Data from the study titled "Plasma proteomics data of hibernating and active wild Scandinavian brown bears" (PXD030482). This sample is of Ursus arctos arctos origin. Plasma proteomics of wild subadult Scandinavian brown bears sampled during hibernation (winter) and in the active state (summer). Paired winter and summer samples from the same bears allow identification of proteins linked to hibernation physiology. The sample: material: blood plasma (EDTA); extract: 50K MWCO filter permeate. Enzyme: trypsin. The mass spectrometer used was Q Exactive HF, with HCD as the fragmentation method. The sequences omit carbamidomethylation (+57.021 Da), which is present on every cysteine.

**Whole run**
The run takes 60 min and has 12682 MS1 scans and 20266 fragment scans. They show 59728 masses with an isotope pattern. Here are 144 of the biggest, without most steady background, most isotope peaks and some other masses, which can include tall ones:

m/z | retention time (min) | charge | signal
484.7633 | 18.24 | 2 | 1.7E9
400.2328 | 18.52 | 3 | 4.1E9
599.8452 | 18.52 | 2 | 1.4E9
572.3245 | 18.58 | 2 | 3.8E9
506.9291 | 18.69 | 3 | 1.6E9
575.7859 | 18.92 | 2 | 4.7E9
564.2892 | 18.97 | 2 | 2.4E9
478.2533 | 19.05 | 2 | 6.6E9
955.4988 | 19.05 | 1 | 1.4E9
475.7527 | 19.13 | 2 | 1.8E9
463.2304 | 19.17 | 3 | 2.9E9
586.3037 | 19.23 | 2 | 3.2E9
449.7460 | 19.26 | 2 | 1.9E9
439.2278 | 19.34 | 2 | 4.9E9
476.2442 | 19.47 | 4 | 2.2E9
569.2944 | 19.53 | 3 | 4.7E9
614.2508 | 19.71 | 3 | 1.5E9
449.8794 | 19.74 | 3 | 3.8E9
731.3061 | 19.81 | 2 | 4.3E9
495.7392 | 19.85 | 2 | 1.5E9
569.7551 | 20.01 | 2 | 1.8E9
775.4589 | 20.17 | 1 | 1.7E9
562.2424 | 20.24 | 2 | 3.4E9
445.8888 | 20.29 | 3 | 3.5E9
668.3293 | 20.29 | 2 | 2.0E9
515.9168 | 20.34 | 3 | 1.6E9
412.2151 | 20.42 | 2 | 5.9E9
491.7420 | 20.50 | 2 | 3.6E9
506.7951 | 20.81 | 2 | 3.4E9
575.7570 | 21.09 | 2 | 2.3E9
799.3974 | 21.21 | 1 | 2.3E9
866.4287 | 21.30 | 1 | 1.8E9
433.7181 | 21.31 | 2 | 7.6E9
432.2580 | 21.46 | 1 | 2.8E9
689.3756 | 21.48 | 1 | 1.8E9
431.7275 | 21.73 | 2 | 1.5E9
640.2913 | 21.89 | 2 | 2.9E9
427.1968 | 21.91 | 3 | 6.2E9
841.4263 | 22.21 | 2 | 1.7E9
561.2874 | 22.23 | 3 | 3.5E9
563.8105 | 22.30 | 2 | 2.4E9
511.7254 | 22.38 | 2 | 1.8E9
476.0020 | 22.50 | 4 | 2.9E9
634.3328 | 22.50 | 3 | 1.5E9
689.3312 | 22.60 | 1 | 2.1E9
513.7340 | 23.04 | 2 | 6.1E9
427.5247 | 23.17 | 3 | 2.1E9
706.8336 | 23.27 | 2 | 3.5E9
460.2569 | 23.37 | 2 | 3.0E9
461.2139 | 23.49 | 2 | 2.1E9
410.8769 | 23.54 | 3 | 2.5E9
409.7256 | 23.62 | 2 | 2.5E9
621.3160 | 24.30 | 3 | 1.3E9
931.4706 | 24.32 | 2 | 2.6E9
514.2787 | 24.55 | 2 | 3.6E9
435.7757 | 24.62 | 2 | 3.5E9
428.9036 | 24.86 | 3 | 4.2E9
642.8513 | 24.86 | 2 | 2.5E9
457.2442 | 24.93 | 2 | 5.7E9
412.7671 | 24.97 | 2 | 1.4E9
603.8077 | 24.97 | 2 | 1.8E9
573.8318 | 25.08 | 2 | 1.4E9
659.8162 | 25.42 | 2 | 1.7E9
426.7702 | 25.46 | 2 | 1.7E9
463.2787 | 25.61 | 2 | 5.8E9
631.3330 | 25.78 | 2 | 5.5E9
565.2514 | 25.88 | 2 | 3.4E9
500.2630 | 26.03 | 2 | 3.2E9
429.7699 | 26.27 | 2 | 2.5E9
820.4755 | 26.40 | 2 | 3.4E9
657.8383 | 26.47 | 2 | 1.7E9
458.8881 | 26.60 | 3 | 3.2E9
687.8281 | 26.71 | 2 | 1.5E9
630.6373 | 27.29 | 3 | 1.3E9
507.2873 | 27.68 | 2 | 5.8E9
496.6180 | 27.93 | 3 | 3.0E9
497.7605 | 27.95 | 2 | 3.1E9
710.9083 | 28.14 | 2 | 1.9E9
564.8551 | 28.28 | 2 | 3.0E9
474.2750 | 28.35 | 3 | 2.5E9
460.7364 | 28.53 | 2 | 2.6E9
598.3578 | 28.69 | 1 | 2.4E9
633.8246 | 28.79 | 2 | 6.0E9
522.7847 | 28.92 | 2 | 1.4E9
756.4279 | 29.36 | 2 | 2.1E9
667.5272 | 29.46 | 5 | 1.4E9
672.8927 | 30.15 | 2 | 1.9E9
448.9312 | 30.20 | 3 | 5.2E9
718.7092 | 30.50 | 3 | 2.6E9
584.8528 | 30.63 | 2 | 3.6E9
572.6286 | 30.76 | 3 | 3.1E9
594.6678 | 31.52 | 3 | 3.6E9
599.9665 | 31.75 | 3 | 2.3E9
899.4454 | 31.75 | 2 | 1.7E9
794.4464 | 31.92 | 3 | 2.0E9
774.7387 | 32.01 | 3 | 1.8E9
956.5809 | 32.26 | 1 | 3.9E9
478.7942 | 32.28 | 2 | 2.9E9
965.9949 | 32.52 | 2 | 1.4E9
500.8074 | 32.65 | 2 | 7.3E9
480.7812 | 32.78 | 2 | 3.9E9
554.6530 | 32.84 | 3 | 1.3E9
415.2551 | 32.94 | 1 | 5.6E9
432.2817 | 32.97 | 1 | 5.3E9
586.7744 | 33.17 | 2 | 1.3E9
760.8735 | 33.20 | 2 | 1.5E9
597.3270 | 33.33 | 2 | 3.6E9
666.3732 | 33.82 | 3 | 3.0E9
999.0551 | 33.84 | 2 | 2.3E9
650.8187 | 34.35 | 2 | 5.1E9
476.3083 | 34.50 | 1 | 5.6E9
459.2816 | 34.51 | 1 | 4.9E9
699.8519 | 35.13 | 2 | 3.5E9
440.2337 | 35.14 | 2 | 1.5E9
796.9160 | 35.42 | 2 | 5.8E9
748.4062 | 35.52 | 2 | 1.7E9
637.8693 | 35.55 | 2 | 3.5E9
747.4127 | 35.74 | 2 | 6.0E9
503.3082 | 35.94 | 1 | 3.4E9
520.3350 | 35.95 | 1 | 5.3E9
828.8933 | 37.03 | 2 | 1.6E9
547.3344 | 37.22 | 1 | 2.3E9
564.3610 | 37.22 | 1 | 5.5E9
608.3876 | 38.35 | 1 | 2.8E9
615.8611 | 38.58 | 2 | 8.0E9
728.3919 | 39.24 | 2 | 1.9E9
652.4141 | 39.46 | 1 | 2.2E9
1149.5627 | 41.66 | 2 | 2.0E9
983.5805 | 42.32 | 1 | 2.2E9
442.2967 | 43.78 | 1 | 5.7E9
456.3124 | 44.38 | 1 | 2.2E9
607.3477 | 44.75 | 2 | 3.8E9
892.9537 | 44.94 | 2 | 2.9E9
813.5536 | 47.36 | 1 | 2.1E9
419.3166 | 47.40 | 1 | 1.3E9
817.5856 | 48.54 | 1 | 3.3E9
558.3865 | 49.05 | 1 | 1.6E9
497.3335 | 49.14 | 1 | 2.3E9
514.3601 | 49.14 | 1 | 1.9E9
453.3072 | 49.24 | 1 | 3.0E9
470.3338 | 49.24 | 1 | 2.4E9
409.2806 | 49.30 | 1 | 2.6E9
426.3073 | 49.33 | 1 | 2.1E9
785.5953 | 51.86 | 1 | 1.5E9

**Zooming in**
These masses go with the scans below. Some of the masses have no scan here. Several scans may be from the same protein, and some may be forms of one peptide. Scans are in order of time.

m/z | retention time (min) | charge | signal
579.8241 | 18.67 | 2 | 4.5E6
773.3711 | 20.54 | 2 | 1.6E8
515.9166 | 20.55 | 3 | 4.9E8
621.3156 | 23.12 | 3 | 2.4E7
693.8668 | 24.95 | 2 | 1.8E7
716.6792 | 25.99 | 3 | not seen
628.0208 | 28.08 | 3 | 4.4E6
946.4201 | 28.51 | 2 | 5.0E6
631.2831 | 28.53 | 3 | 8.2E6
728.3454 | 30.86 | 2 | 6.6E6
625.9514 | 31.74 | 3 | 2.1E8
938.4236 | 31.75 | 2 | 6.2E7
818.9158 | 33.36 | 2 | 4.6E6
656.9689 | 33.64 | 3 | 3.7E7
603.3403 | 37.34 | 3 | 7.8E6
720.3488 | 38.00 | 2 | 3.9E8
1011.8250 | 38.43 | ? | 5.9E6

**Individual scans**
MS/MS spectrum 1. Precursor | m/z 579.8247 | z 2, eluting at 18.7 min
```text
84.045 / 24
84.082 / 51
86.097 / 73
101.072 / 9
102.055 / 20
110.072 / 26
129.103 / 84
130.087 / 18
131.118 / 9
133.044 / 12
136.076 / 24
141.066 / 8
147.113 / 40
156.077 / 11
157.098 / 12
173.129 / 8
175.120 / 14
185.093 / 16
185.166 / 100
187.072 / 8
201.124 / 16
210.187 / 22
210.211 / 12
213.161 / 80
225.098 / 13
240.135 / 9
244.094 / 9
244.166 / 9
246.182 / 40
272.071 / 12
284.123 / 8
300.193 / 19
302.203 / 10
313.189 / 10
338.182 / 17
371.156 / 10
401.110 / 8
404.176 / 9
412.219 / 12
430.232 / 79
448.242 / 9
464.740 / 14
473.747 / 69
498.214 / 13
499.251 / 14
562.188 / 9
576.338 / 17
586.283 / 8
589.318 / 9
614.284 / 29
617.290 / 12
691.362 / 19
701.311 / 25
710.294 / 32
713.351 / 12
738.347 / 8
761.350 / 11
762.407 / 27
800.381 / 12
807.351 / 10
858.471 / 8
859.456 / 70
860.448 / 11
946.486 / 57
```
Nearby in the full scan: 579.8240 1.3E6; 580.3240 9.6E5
Fragment assignments: y1 +K at 147.113; y2 +V at 246.182; y4 +SN(+0.98) at 448.242; y5 +K at 576.338; y6 +D at 691.362; y7 +A at 762.407; y8 +P at 859.456; y8^2+ at 430.232; y9 +S at 946.486; y9^2+ at 473.747; b2 +VL at 213.161; b3 +S at 300.193; y1-H2O at 129.103; y1-NH3 at 130.087; y9-H2O^2+ at 464.740; a2 at 185.166; int SP-CO at 157.098; int LS-CO at 173.129; int SP at 185.093; int AD at 187.072; int LS at 201.124; int PAD at 284.123; int SPAD at 371.156; int PADK at 412.219; int PADKS at 499.251; int PADKSN(+0.98) at 614.284; immonium K-NH3 at 84.082; immonium L/I at 86.097
Peptide candidates:
* VLSPADKSN(+0.98)VK (fairly confident)
Source protein: Hemoglobin subunit alpha (HBA, P68235, Ursus maritimus) (or a close relative)

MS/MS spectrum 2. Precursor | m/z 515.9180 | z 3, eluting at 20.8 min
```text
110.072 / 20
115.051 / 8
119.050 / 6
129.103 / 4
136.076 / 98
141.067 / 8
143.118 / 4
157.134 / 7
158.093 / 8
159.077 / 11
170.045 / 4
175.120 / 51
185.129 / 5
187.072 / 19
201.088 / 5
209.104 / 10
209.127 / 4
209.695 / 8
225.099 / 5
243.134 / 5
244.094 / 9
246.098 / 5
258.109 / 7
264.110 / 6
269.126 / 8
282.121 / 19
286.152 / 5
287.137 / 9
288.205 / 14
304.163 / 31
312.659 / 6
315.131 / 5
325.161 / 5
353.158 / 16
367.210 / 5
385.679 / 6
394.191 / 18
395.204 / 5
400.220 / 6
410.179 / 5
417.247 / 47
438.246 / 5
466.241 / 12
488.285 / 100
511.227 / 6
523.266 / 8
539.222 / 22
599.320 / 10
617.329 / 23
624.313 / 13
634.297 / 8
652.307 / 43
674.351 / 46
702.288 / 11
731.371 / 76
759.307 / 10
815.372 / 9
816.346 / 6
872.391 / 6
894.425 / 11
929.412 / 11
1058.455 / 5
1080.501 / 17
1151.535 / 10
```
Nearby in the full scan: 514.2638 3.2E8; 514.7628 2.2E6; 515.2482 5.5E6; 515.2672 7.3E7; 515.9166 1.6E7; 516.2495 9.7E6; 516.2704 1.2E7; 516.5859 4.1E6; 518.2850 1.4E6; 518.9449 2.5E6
Fragment assignments: y1 +R at 175.120; y2 +E at 304.163; y3 +L at 417.247; y3^2+ at 209.127; y4 +A at 488.285; y5 +E at 617.329; y6 +G at 674.351; y7 +G at 731.371; y8 +Y at 894.425; y10 +GE at 1080.501; y11 +A at 1151.535; b4 at 395.204; b5 +A at 466.241; b6 +G at 523.266; b7 +E at 652.307; b8 +Y at 815.372; b9 +G at 872.391; b10 +G at 929.412; b11 +E at 1058.455; y1-NH3 at 158.093; y2-H2O at 286.152; y2-NH3 at 287.137; y3-NH3 at 400.220; y5-H2O at 599.320; b7-H2O at 634.297; a2 at 143.118; a4 at 367.210; a5 at 438.246; a7 at 624.313; int GG at 115.051; int AL-CO at 157.134; int GE-CO at 159.077; int AL at 185.129; int GE at 187.072; int EA at 201.088; int HA at 209.104; int SH at 225.099; int LE at 243.134; int GGE at 244.094; int AGE at 258.109; int GSH-H2O at 264.110; int GSH at 282.121; int GGEA at 315.131; int GSHA at 353.158; immonium H at 110.072; immonium Y at 136.076
Peptide candidates:
* IGSHAGEYGGEALER (confident)
Source protein: Hemoglobin subunit alpha (HBA, P68235, Ursus maritimus) (or a close relative)

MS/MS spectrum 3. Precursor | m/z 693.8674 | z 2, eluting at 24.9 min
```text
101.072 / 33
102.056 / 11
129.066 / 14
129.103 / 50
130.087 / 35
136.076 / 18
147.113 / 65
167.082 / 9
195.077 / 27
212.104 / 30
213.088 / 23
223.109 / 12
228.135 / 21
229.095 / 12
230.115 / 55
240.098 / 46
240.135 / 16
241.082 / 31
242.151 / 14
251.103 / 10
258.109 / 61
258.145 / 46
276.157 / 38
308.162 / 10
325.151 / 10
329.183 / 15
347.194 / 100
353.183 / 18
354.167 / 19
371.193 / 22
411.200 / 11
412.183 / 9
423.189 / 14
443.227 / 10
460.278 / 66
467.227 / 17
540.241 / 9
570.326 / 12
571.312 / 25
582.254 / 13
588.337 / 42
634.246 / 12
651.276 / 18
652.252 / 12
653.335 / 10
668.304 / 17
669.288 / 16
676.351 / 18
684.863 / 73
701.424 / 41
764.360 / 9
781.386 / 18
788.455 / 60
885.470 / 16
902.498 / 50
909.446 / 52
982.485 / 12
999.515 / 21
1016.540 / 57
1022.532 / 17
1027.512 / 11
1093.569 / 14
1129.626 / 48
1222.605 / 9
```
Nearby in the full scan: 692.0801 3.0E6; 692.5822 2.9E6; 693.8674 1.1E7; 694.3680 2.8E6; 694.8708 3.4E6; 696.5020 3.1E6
Fragment assignments: y1 +K at 147.113; y2 +E at 276.157; y3 +A at 347.194; y4 +I at 460.278; y5 +Q at 588.337; y6 +L at 701.424; y7 +S at 788.455; y8 +N at 902.498; y9 +N at 1016.540; y10 +L at 1129.626; b2 +QE at 258.109; b3 +L at 371.193; y1-H2O at 129.103; y1-NH3 at 130.087; y2-H2O at 258.145; y3-H2O at 329.183; y5-H2O at 570.326; y5-NH3 at 571.312; y8-NH3 at 885.470; y9-NH3 at 999.515; b2-H2O at 240.098; b2-NH3 at 241.082; b3-H2O at 353.183; b3-NH3 at 354.167; b4-H2O at 467.227; b5-NH3 at 582.254; b6-H2O at 668.304; b6-NH3 at 669.288; b7-H2O at 781.386; b8-H2O at 909.446; b9-H2O at 1022.532; b10-H2O at 1093.569; b11-H2O at 1222.605; a1 at 101.072; a2 at 230.115; prec-H2O^2+ at 684.863; int LN at 228.135; int NN at 229.095; int LQ at 242.151; int NSLQ at 443.227; immonium E at 102.056
Peptide candidates:
* QELNNSLQIAEK (confident)
Source protein: Clusterin (CLU, A0A8M1FGB0, Ursus maritimus)

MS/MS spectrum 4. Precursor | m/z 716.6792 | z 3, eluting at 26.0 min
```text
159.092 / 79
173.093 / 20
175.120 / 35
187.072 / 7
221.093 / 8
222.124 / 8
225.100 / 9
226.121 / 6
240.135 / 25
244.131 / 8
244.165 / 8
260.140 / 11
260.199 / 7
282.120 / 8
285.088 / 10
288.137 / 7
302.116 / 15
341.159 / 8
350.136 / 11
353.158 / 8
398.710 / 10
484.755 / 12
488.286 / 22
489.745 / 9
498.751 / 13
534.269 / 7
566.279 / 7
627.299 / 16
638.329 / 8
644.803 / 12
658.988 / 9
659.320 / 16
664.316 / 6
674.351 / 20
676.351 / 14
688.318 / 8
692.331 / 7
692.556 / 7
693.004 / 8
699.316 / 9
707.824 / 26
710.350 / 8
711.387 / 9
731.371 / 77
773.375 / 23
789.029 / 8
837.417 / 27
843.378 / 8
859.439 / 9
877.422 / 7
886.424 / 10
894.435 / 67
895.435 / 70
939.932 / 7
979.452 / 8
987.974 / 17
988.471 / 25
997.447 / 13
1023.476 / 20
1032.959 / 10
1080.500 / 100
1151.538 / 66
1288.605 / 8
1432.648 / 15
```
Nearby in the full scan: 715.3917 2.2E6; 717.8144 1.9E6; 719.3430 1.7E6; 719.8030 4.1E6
Fragment assignments: y1 +R at 175.120; y4 +ALE at 488.286; y6 +GE at 674.351; y7 +G at 731.371; y8 +Y at 894.435; y9 +E at 1023.476; y10 +G at 1080.500; y11 +A at 1151.538; y12 +H at 1288.605; y12^2+ at 644.803; y13^2+ +S at 688.318; y14 +G at 1432.648; y15^2+ +I at 773.375; y16^2+ +K at 837.417; y18^2+ +WD at 987.974; y18^3+ at 658.988; b2 +AT at 173.093; b8 at 859.439; b9^2+ +H at 498.751; b10^2+ +A at 534.269; b12^2+ +GE at 627.299; y14-H2O^2+ at 707.824; y17-NH3^2+ at 886.424; b3-H2O at 341.159; b9-H2O^2+ at 489.745; prec-H2O^3+ at 710.350; int GE at 187.072; int YG at 221.093; int SH at 225.100; int DK at 244.131; int TW-CO at 260.140; int GSH at 282.120; int TW at 288.137; int WD at 302.116; int GEY at 350.136; int GSHA at 353.158; immonium W at 159.092; y18^3+ iso1 at 659.320; y8 iso1 at 895.435; y18^2+ iso1 at 988.471
Peptide candidates:
* ATWDKIGSHAGEYGGEALER selected as M+1 (confident)
Source protein: Hemoglobin subunit alpha (HBA, P68235, Ursus maritimus) (or a close relative)

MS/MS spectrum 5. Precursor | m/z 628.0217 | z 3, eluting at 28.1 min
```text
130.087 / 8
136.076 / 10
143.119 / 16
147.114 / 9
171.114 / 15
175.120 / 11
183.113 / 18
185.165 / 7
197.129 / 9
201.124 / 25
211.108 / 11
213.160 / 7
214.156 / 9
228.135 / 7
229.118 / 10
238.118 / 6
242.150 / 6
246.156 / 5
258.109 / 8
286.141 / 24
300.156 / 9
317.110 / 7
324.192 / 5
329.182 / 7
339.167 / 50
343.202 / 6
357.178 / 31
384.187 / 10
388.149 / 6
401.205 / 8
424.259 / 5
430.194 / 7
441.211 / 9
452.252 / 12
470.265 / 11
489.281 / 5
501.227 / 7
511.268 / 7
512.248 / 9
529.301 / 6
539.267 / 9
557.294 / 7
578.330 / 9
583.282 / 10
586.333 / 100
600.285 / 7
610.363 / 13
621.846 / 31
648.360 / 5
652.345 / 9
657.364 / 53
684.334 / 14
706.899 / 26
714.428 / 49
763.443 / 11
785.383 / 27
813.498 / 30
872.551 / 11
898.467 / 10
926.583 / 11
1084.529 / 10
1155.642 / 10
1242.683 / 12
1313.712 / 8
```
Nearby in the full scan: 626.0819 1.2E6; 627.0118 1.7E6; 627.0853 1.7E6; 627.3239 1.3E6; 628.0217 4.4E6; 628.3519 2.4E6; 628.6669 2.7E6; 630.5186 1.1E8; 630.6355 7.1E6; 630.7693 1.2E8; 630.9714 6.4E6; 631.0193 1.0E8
Fragment assignments: y1 +R at 175.120; y5 at 489.281; y6 +P at 586.333; y7 +K at 714.428; y8 +V at 813.498; y9 +L at 926.583; y12 +GGD at 1155.642; y12^2+ at 578.330; y13 +S at 1242.683; y13^2+ at 621.846; y14 +A at 1313.712; y14^2+ at 657.364; y15^2+ +V at 706.899; y16^2+ +L at 763.443; b2 +EV at 229.118; b3 +Q at 357.178; b4 +L at 470.265; y14-H2O^2+ at 648.360; b2-H2O at 211.108; b3-H2O at 339.167; b4-H2O at 452.252; a2 at 201.124; a3 at 329.182; int VA-CO at 143.119; int VA at 171.114; int LV-CO at 185.165; int LV at 213.160; int QL-CO at 214.156; int VQ at 228.135; int QL at 242.150; int GDL at 286.141; int SGGD at 317.110
Peptide candidates:
* EVQLVASGGDLVKPGGSLR (leaning)

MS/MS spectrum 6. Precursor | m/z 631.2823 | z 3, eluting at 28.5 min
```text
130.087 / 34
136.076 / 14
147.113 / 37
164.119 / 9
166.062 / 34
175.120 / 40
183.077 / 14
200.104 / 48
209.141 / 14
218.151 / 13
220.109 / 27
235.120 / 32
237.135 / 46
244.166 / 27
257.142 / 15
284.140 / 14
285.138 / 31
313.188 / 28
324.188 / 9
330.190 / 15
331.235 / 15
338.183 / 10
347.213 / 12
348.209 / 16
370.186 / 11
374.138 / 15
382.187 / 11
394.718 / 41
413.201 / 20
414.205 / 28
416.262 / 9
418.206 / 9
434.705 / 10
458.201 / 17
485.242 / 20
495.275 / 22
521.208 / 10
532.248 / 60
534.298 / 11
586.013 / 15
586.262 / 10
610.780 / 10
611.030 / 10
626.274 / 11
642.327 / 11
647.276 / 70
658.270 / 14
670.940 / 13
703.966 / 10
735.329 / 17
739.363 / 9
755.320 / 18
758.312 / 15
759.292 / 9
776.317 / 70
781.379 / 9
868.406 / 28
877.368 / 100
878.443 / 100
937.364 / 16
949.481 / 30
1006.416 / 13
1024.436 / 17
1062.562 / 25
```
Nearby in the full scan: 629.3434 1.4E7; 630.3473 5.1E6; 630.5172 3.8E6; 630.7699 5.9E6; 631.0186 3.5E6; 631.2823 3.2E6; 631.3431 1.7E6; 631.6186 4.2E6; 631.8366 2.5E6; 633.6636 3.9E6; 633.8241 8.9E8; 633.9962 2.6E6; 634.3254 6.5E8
Fragment assignments: y1 +R at 175.120; y3 +QD at 418.206; y4 +N at 532.248; y5 +D at 647.276; y6 +E at 776.317; y7 +T at 877.368; y8 +F at 1024.436; b3 +LPH at 348.209; b4 +F at 495.275; b6 +PM(+15.99) at 739.363; b6^2+ at 370.186; b7 +E at 868.406; b7^2+ at 434.705; y6-H2O at 758.312; y6-NH3 at 759.292; y8-H2O at 1006.416; b3-H2O at 330.190; int PM(+15.99)E at 374.138; int PHF at 382.187; int FPM(+15.99)E at 521.208; int PHFPM(+15.99) at 626.274; int PHFPM(+15.99)E at 755.320
Peptide candidates:
* LPHFPM(+15.99)EFTEDNQDR (confident)
Source protein: Clusterin (CLU, A0A8M1FGB0, Ursus maritimus)

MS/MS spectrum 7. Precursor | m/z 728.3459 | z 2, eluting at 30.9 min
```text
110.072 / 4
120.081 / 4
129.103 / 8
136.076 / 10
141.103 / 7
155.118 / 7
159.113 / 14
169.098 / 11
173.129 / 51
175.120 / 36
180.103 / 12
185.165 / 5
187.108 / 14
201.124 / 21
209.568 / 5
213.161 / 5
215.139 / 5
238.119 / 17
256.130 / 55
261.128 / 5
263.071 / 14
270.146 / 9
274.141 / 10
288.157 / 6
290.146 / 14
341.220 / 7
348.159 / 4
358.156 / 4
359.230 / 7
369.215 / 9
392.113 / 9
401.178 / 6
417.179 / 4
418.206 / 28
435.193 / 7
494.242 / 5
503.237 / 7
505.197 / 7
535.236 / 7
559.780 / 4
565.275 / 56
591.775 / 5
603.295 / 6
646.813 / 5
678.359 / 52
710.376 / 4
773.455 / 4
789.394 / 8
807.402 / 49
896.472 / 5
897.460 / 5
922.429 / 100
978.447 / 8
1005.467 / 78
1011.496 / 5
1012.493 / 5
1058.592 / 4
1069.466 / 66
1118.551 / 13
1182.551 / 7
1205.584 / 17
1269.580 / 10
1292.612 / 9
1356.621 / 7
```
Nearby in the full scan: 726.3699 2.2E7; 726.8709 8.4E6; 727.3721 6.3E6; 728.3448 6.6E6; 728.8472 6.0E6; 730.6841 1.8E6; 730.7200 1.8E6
Fragment assignments: y1 +R at 175.120; y2 +D at 290.146; y3 +Q at 418.206; y4 +F at 565.275; y5 +L at 678.359; y6 +E at 807.402; y7 +D at 922.429; y8 +M(+15.99) at 1069.466; y8^2+ at 535.236; y9 +I at 1182.551; y9^2+ at 591.775; y10 +S at 1269.580; y11 +S at 1356.621; b2 +VS at 187.108; b3 +S at 274.141; y3-NH3 at 401.178; y6-H2O at 789.394; y8-CH4SO at 1005.467; y8-CH4SO^2+ at 503.237; y9-CH4SO at 1118.551; y9-CH4SO^2+ at 559.780; y10-CH4SO at 1205.584; y11-CH4SO at 1292.612; b2-H2O at 169.098; b3-H2O at 256.130; b4-H2O at 369.215; a2 at 159.113; int SI-CO at 173.129; int SI at 201.124; int IM(+15.99) at 261.128; int M(+15.99)D at 263.071; int SSI-H2O at 270.146; int SSI at 288.157; int SIM(+15.99) at 348.159; int M(+15.99)DE at 392.113; int SSIM(+15.99) at 435.193; int IM(+15.99)DE at 505.197; immonium F at 120.081
Peptide candidates:
* VSSIM(+15.99)DELFQDR (confident)
Source protein: Clusterin (CLU, A0A8M1FGB0, Ursus maritimus)

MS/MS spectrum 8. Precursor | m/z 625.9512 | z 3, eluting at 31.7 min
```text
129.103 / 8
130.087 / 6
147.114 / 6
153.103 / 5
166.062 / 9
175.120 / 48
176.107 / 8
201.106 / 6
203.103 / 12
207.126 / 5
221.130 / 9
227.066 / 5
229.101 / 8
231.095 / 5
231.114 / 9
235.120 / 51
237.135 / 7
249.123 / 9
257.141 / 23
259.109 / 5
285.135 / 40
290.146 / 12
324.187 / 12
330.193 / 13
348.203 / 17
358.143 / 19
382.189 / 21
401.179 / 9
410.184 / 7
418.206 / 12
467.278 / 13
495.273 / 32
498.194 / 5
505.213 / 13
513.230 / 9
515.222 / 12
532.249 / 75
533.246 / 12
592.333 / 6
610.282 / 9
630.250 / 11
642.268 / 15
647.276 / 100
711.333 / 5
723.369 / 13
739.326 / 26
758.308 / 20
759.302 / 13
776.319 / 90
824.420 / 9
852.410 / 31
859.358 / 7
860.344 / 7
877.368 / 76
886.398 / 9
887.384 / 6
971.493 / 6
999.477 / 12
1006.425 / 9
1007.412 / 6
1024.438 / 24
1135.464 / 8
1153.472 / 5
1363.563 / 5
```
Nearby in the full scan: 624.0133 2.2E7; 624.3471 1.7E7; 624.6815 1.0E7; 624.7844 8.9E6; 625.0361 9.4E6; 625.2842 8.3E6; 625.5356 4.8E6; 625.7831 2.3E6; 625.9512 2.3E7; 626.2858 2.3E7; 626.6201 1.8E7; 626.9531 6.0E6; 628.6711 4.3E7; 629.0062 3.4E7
Relative to scan 6, this peptide measures about 15.99 Da lighter. Shared peaks include that scan's b4, y1, y3, y4, y5, y6, y7 and y8. Shifted by that mass: that scan's b6 to 723.369, b7 to 852.410.
Fragment assignments: y1 +R at 175.120; y2 +D at 290.146; y3 +Q at 418.206; y4 +N at 532.249; y5 +D at 647.276; y6 +E at 776.319; y7 +T at 877.368; y8 +F at 1024.438; y9 +E at 1153.472; b3 +LPH at 348.203; b4 +F at 495.273; b6 +PM at 723.369; b7 +E at 852.410; b8 +F at 999.477; y3-NH3 at 401.179; y4-NH3 at 515.222; y5-NH3 at 630.250; y6-H2O at 758.308; y7-H2O at 859.358; y7-NH3 at 860.344; y8-H2O at 1006.425; y8-NH3 at 1007.412; y9-H2O at 1135.464; y11-H2O at 1363.563; b3-H2O at 330.193; a4 at 467.278; a7 at 824.420; int PM-CO at 201.106; int PH-CO at 207.126; int FT-CO at 221.130; int PM at 229.101; int FT-H2O at 231.114; int PH at 235.120; int FT at 249.123; int HF-CO at 257.141; int HF at 285.135; int PME at 358.143; int PHF at 382.189; int FPME at 505.213; int HFPM at 513.230; int PHFPM at 610.282; int PHFPME at 739.326
Peptide candidates:
* LPHFPMEFTEDNQDR (confident)
Source protein: Clusterin (CLU, A0A8M1FGB0, Ursus maritimus)

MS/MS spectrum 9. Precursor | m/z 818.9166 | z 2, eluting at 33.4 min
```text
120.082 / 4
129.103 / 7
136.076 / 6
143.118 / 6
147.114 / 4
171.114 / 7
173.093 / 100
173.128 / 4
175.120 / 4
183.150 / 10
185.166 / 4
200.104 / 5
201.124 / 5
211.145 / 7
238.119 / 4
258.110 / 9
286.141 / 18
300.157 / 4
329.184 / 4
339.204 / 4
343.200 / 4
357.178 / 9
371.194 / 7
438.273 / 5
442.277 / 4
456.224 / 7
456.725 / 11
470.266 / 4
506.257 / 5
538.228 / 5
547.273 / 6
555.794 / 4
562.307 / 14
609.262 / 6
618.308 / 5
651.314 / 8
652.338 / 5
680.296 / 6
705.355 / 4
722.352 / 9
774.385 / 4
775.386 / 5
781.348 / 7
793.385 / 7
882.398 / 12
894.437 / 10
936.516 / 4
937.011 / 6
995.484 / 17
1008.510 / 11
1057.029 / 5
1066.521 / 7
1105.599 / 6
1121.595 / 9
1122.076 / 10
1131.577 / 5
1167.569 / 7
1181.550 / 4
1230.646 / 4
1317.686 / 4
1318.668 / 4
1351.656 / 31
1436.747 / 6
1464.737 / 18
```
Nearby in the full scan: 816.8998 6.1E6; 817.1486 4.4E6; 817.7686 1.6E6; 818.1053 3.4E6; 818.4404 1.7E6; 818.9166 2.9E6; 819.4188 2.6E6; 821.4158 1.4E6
Fragment assignments: y2 +PG at 173.093; y9 at 894.437; y11 +TA at 1066.521; y12 +T at 1167.569; b2 +VA at 171.114; b3 +D at 286.141; b4 +A at 357.178; b5 +L at 470.266; b11 at 1008.510; b12 +L at 1121.595; b14 +DD at 1351.656; b15 +L at 1464.737; a2 at 143.118; a4 at 329.184; a15 at 1436.747; int LP-CO at 183.150; int AAG at 200.104; int LP at 211.145; int ADA at 258.110; int DAL at 300.157; int ADAL at 371.194
Peptide candidates:
* VADALTTAAGHLDDLPG (fairly confident)
Source protein: Hemoglobin subunit alpha (HBA, P68235, Ursus maritimus) (or a close relative)

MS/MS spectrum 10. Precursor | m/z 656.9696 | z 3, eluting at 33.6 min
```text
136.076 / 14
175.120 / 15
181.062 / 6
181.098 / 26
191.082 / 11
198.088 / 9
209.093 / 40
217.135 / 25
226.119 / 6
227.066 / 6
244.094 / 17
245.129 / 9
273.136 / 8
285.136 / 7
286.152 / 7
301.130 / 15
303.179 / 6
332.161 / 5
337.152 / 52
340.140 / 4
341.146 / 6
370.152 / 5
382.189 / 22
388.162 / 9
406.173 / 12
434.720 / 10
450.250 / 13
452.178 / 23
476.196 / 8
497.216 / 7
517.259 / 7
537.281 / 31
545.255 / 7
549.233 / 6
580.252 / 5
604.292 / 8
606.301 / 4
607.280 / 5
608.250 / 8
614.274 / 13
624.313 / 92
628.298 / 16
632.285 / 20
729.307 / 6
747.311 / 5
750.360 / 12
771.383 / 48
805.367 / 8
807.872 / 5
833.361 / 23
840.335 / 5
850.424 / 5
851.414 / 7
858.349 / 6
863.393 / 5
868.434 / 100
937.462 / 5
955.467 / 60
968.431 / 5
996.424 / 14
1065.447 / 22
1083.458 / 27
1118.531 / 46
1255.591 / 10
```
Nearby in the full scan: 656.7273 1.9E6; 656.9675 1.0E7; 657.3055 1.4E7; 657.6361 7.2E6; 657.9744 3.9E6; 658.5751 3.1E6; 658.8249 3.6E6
Fragment assignments: y1 +R at 175.120; y2 +Q at 303.179; y3 +F at 450.250; y4 +S at 537.281; y5 +S at 624.313; y6 +F at 771.383; y7 +P at 868.434; y7^2+ at 434.720; y8 +S at 955.467; y9 +Y at 1118.531; y10 +H at 1255.591; y10^2+ at 628.298; y12^2+ +PF at 750.360; y13^2+ +D at 807.872; y2-NH3 at 286.152; y5-H2O at 606.301; y5-NH3 at 607.280; y7-H2O at 850.424; y7-NH3 at 851.414; y8-H2O at 937.462; y14-NH3^2+ at 863.393; b2-H2O at 209.093; b3-H2O at 337.152; b4-H2O at 452.178; b5-H2O at 549.233; b7-H2O at 833.361; b8-H2O at 996.424; b9-H2O at 1083.458; int PF-CO at 217.135; int PQ at 226.119; int QD at 244.094; int PF at 245.129; int HY-CO at 273.136; int FH at 285.136; int HY at 301.130; int SPF at 332.161; int PQD at 341.146; int HYS-H2O at 370.152; int PFH at 382.189; int HYS at 388.162; int DPFH at 497.216; int PFHY at 545.255; int PFHYS at 632.285; immonium Y at 136.076
Peptide candidates:
* EPQDPFHYSPFSSFQR (confident)
Source protein: Clusterin (CLU, A0A8M1FGB0, Ursus maritimus)

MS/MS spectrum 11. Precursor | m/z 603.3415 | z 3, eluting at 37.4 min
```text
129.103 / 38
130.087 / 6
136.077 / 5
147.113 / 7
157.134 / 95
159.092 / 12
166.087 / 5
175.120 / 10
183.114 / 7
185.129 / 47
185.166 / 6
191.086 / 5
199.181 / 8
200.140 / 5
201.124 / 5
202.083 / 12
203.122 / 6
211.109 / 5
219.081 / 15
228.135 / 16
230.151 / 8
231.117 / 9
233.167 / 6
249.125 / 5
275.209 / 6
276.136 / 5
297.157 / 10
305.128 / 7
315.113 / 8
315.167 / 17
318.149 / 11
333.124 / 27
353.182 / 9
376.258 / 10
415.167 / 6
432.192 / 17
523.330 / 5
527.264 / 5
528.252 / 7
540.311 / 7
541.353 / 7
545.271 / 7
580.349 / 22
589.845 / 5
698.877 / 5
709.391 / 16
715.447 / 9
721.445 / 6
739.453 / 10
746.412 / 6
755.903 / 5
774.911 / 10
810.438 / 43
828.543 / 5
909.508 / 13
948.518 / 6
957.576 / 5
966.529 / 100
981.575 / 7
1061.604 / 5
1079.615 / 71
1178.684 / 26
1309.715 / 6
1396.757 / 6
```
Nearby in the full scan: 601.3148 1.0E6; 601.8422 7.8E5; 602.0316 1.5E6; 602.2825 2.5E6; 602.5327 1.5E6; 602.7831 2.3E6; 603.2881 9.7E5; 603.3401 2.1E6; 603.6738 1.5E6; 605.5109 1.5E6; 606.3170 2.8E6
Fragment assignments: nothing assigned
Peptide candidates: not identified

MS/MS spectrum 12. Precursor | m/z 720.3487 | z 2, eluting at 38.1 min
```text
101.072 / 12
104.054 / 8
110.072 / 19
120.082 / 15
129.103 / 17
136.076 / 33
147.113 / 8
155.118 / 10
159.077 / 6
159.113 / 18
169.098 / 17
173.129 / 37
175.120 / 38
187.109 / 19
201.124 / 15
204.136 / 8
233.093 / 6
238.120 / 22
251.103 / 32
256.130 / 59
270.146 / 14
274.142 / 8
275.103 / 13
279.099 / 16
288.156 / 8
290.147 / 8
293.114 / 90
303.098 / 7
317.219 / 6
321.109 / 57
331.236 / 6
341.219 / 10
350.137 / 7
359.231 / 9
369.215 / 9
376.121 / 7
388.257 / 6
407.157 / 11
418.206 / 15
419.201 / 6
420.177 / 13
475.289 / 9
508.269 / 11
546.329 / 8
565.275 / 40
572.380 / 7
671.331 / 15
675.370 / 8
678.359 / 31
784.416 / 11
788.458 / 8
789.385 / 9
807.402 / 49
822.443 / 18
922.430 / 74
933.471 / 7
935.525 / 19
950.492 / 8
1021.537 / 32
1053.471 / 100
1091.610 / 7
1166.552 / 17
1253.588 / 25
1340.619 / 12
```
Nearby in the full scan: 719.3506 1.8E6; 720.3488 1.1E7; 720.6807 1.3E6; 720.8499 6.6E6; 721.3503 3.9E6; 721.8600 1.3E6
Relative to scan 7, this peptide measures about 15.99 Da lighter. Recurring here: scan 7's b3, y1, y2, y3, y4, y5, y6 and y7. Moved by the same mass: scan 7's y8 to 1053.471, y9 to 1166.552, y10 to 1253.588, y11 to 1340.619.
Fragment assignments: y1 +R at 175.120; y2 +D at 290.147; y3 +Q at 418.206; y4 +F at 565.275; y5 +L at 678.359; y6 +E at 807.402; y7 +D at 922.430; y8 +M at 1053.471; y9 +I at 1166.552; y10 +S at 1253.588; y11 +S at 1340.619; b2 +VS at 187.109; b3 +S at 274.142; y6-H2O at 789.385; b2-H2O at 169.098; b3-H2O at 256.130; b4-H2O at 369.215; a2 at 159.113; int SI-CO at 173.129; int SI at 201.124; int SSI-H2O at 270.146; int SSI at 288.156; int MDE at 376.121; int SSIM at 419.201; immonium Q at 101.072; immonium M at 104.054; immonium F at 120.082
Peptide candidates:
* VSSIMDELFQDR (confident)
Source protein: Clusterin (CLU, A0A8M1FGB0, Ursus maritimus)
Likely co-fragmented peptide: DYAGVFTDAGLALK [z=2] - y1 at 147.113; b2 at 279.099; y3 at 331.236; b3 at 350.137; b4 at 407.157; y6 at 572.380; y8 at 788.458; y9 at 935.525; y11 at 1091.610

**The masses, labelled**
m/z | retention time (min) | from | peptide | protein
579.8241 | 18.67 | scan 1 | VLSPADKSN(+0.98)VK | HBA (or a close relative)
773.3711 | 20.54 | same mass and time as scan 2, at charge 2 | IGSHAGEYGGEALER | HBA (or a close relative)
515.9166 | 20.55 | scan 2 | IGSHAGEYGGEALER | HBA (or a close relative)
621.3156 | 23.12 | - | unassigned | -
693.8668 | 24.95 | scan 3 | QELNNSLQIAEK | CLU
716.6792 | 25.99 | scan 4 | ATWDKIGSHAGEYGGEALER selected as M+1 | HBA (or a close relative)
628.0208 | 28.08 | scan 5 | EVQLVASGGDLVKPGGSLR (uncertain) | -
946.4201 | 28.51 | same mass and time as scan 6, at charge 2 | LPHFPM(+15.99)EFTEDNQDR | CLU
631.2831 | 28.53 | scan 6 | LPHFPM(+15.99)EFTEDNQDR | CLU
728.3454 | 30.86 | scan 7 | VSSIM(+15.99)DELFQDR | CLU
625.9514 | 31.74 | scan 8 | LPHFPMEFTEDNQDR | CLU
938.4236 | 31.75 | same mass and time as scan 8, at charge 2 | LPHFPMEFTEDNQDR | CLU
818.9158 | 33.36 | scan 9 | VADALTTAAGHLDDLPG | HBA (or a close relative)
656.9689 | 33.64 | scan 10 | EPQDPFHYSPFSSFQR | CLU
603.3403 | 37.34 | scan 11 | unassigned | -
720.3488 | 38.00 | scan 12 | VSSIMDELFQDR | CLU
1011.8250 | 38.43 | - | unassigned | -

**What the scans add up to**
- Scans 1, 2, 4 and 9: 4 peptides of Hemoglobin subunit alpha (HBA, P68235, Ursus maritimus). These scans cover residues 2-32 and 63-79 of its 142 residues.
- Scans 3, 6, 7, 8, 10 and 12: 4 peptides of Clusterin (CLU, A0A8M1FGB0, Ursus maritimus). These scans cover residues 212-223, 228-243, 294-308 and 351-362 of its 475 residues.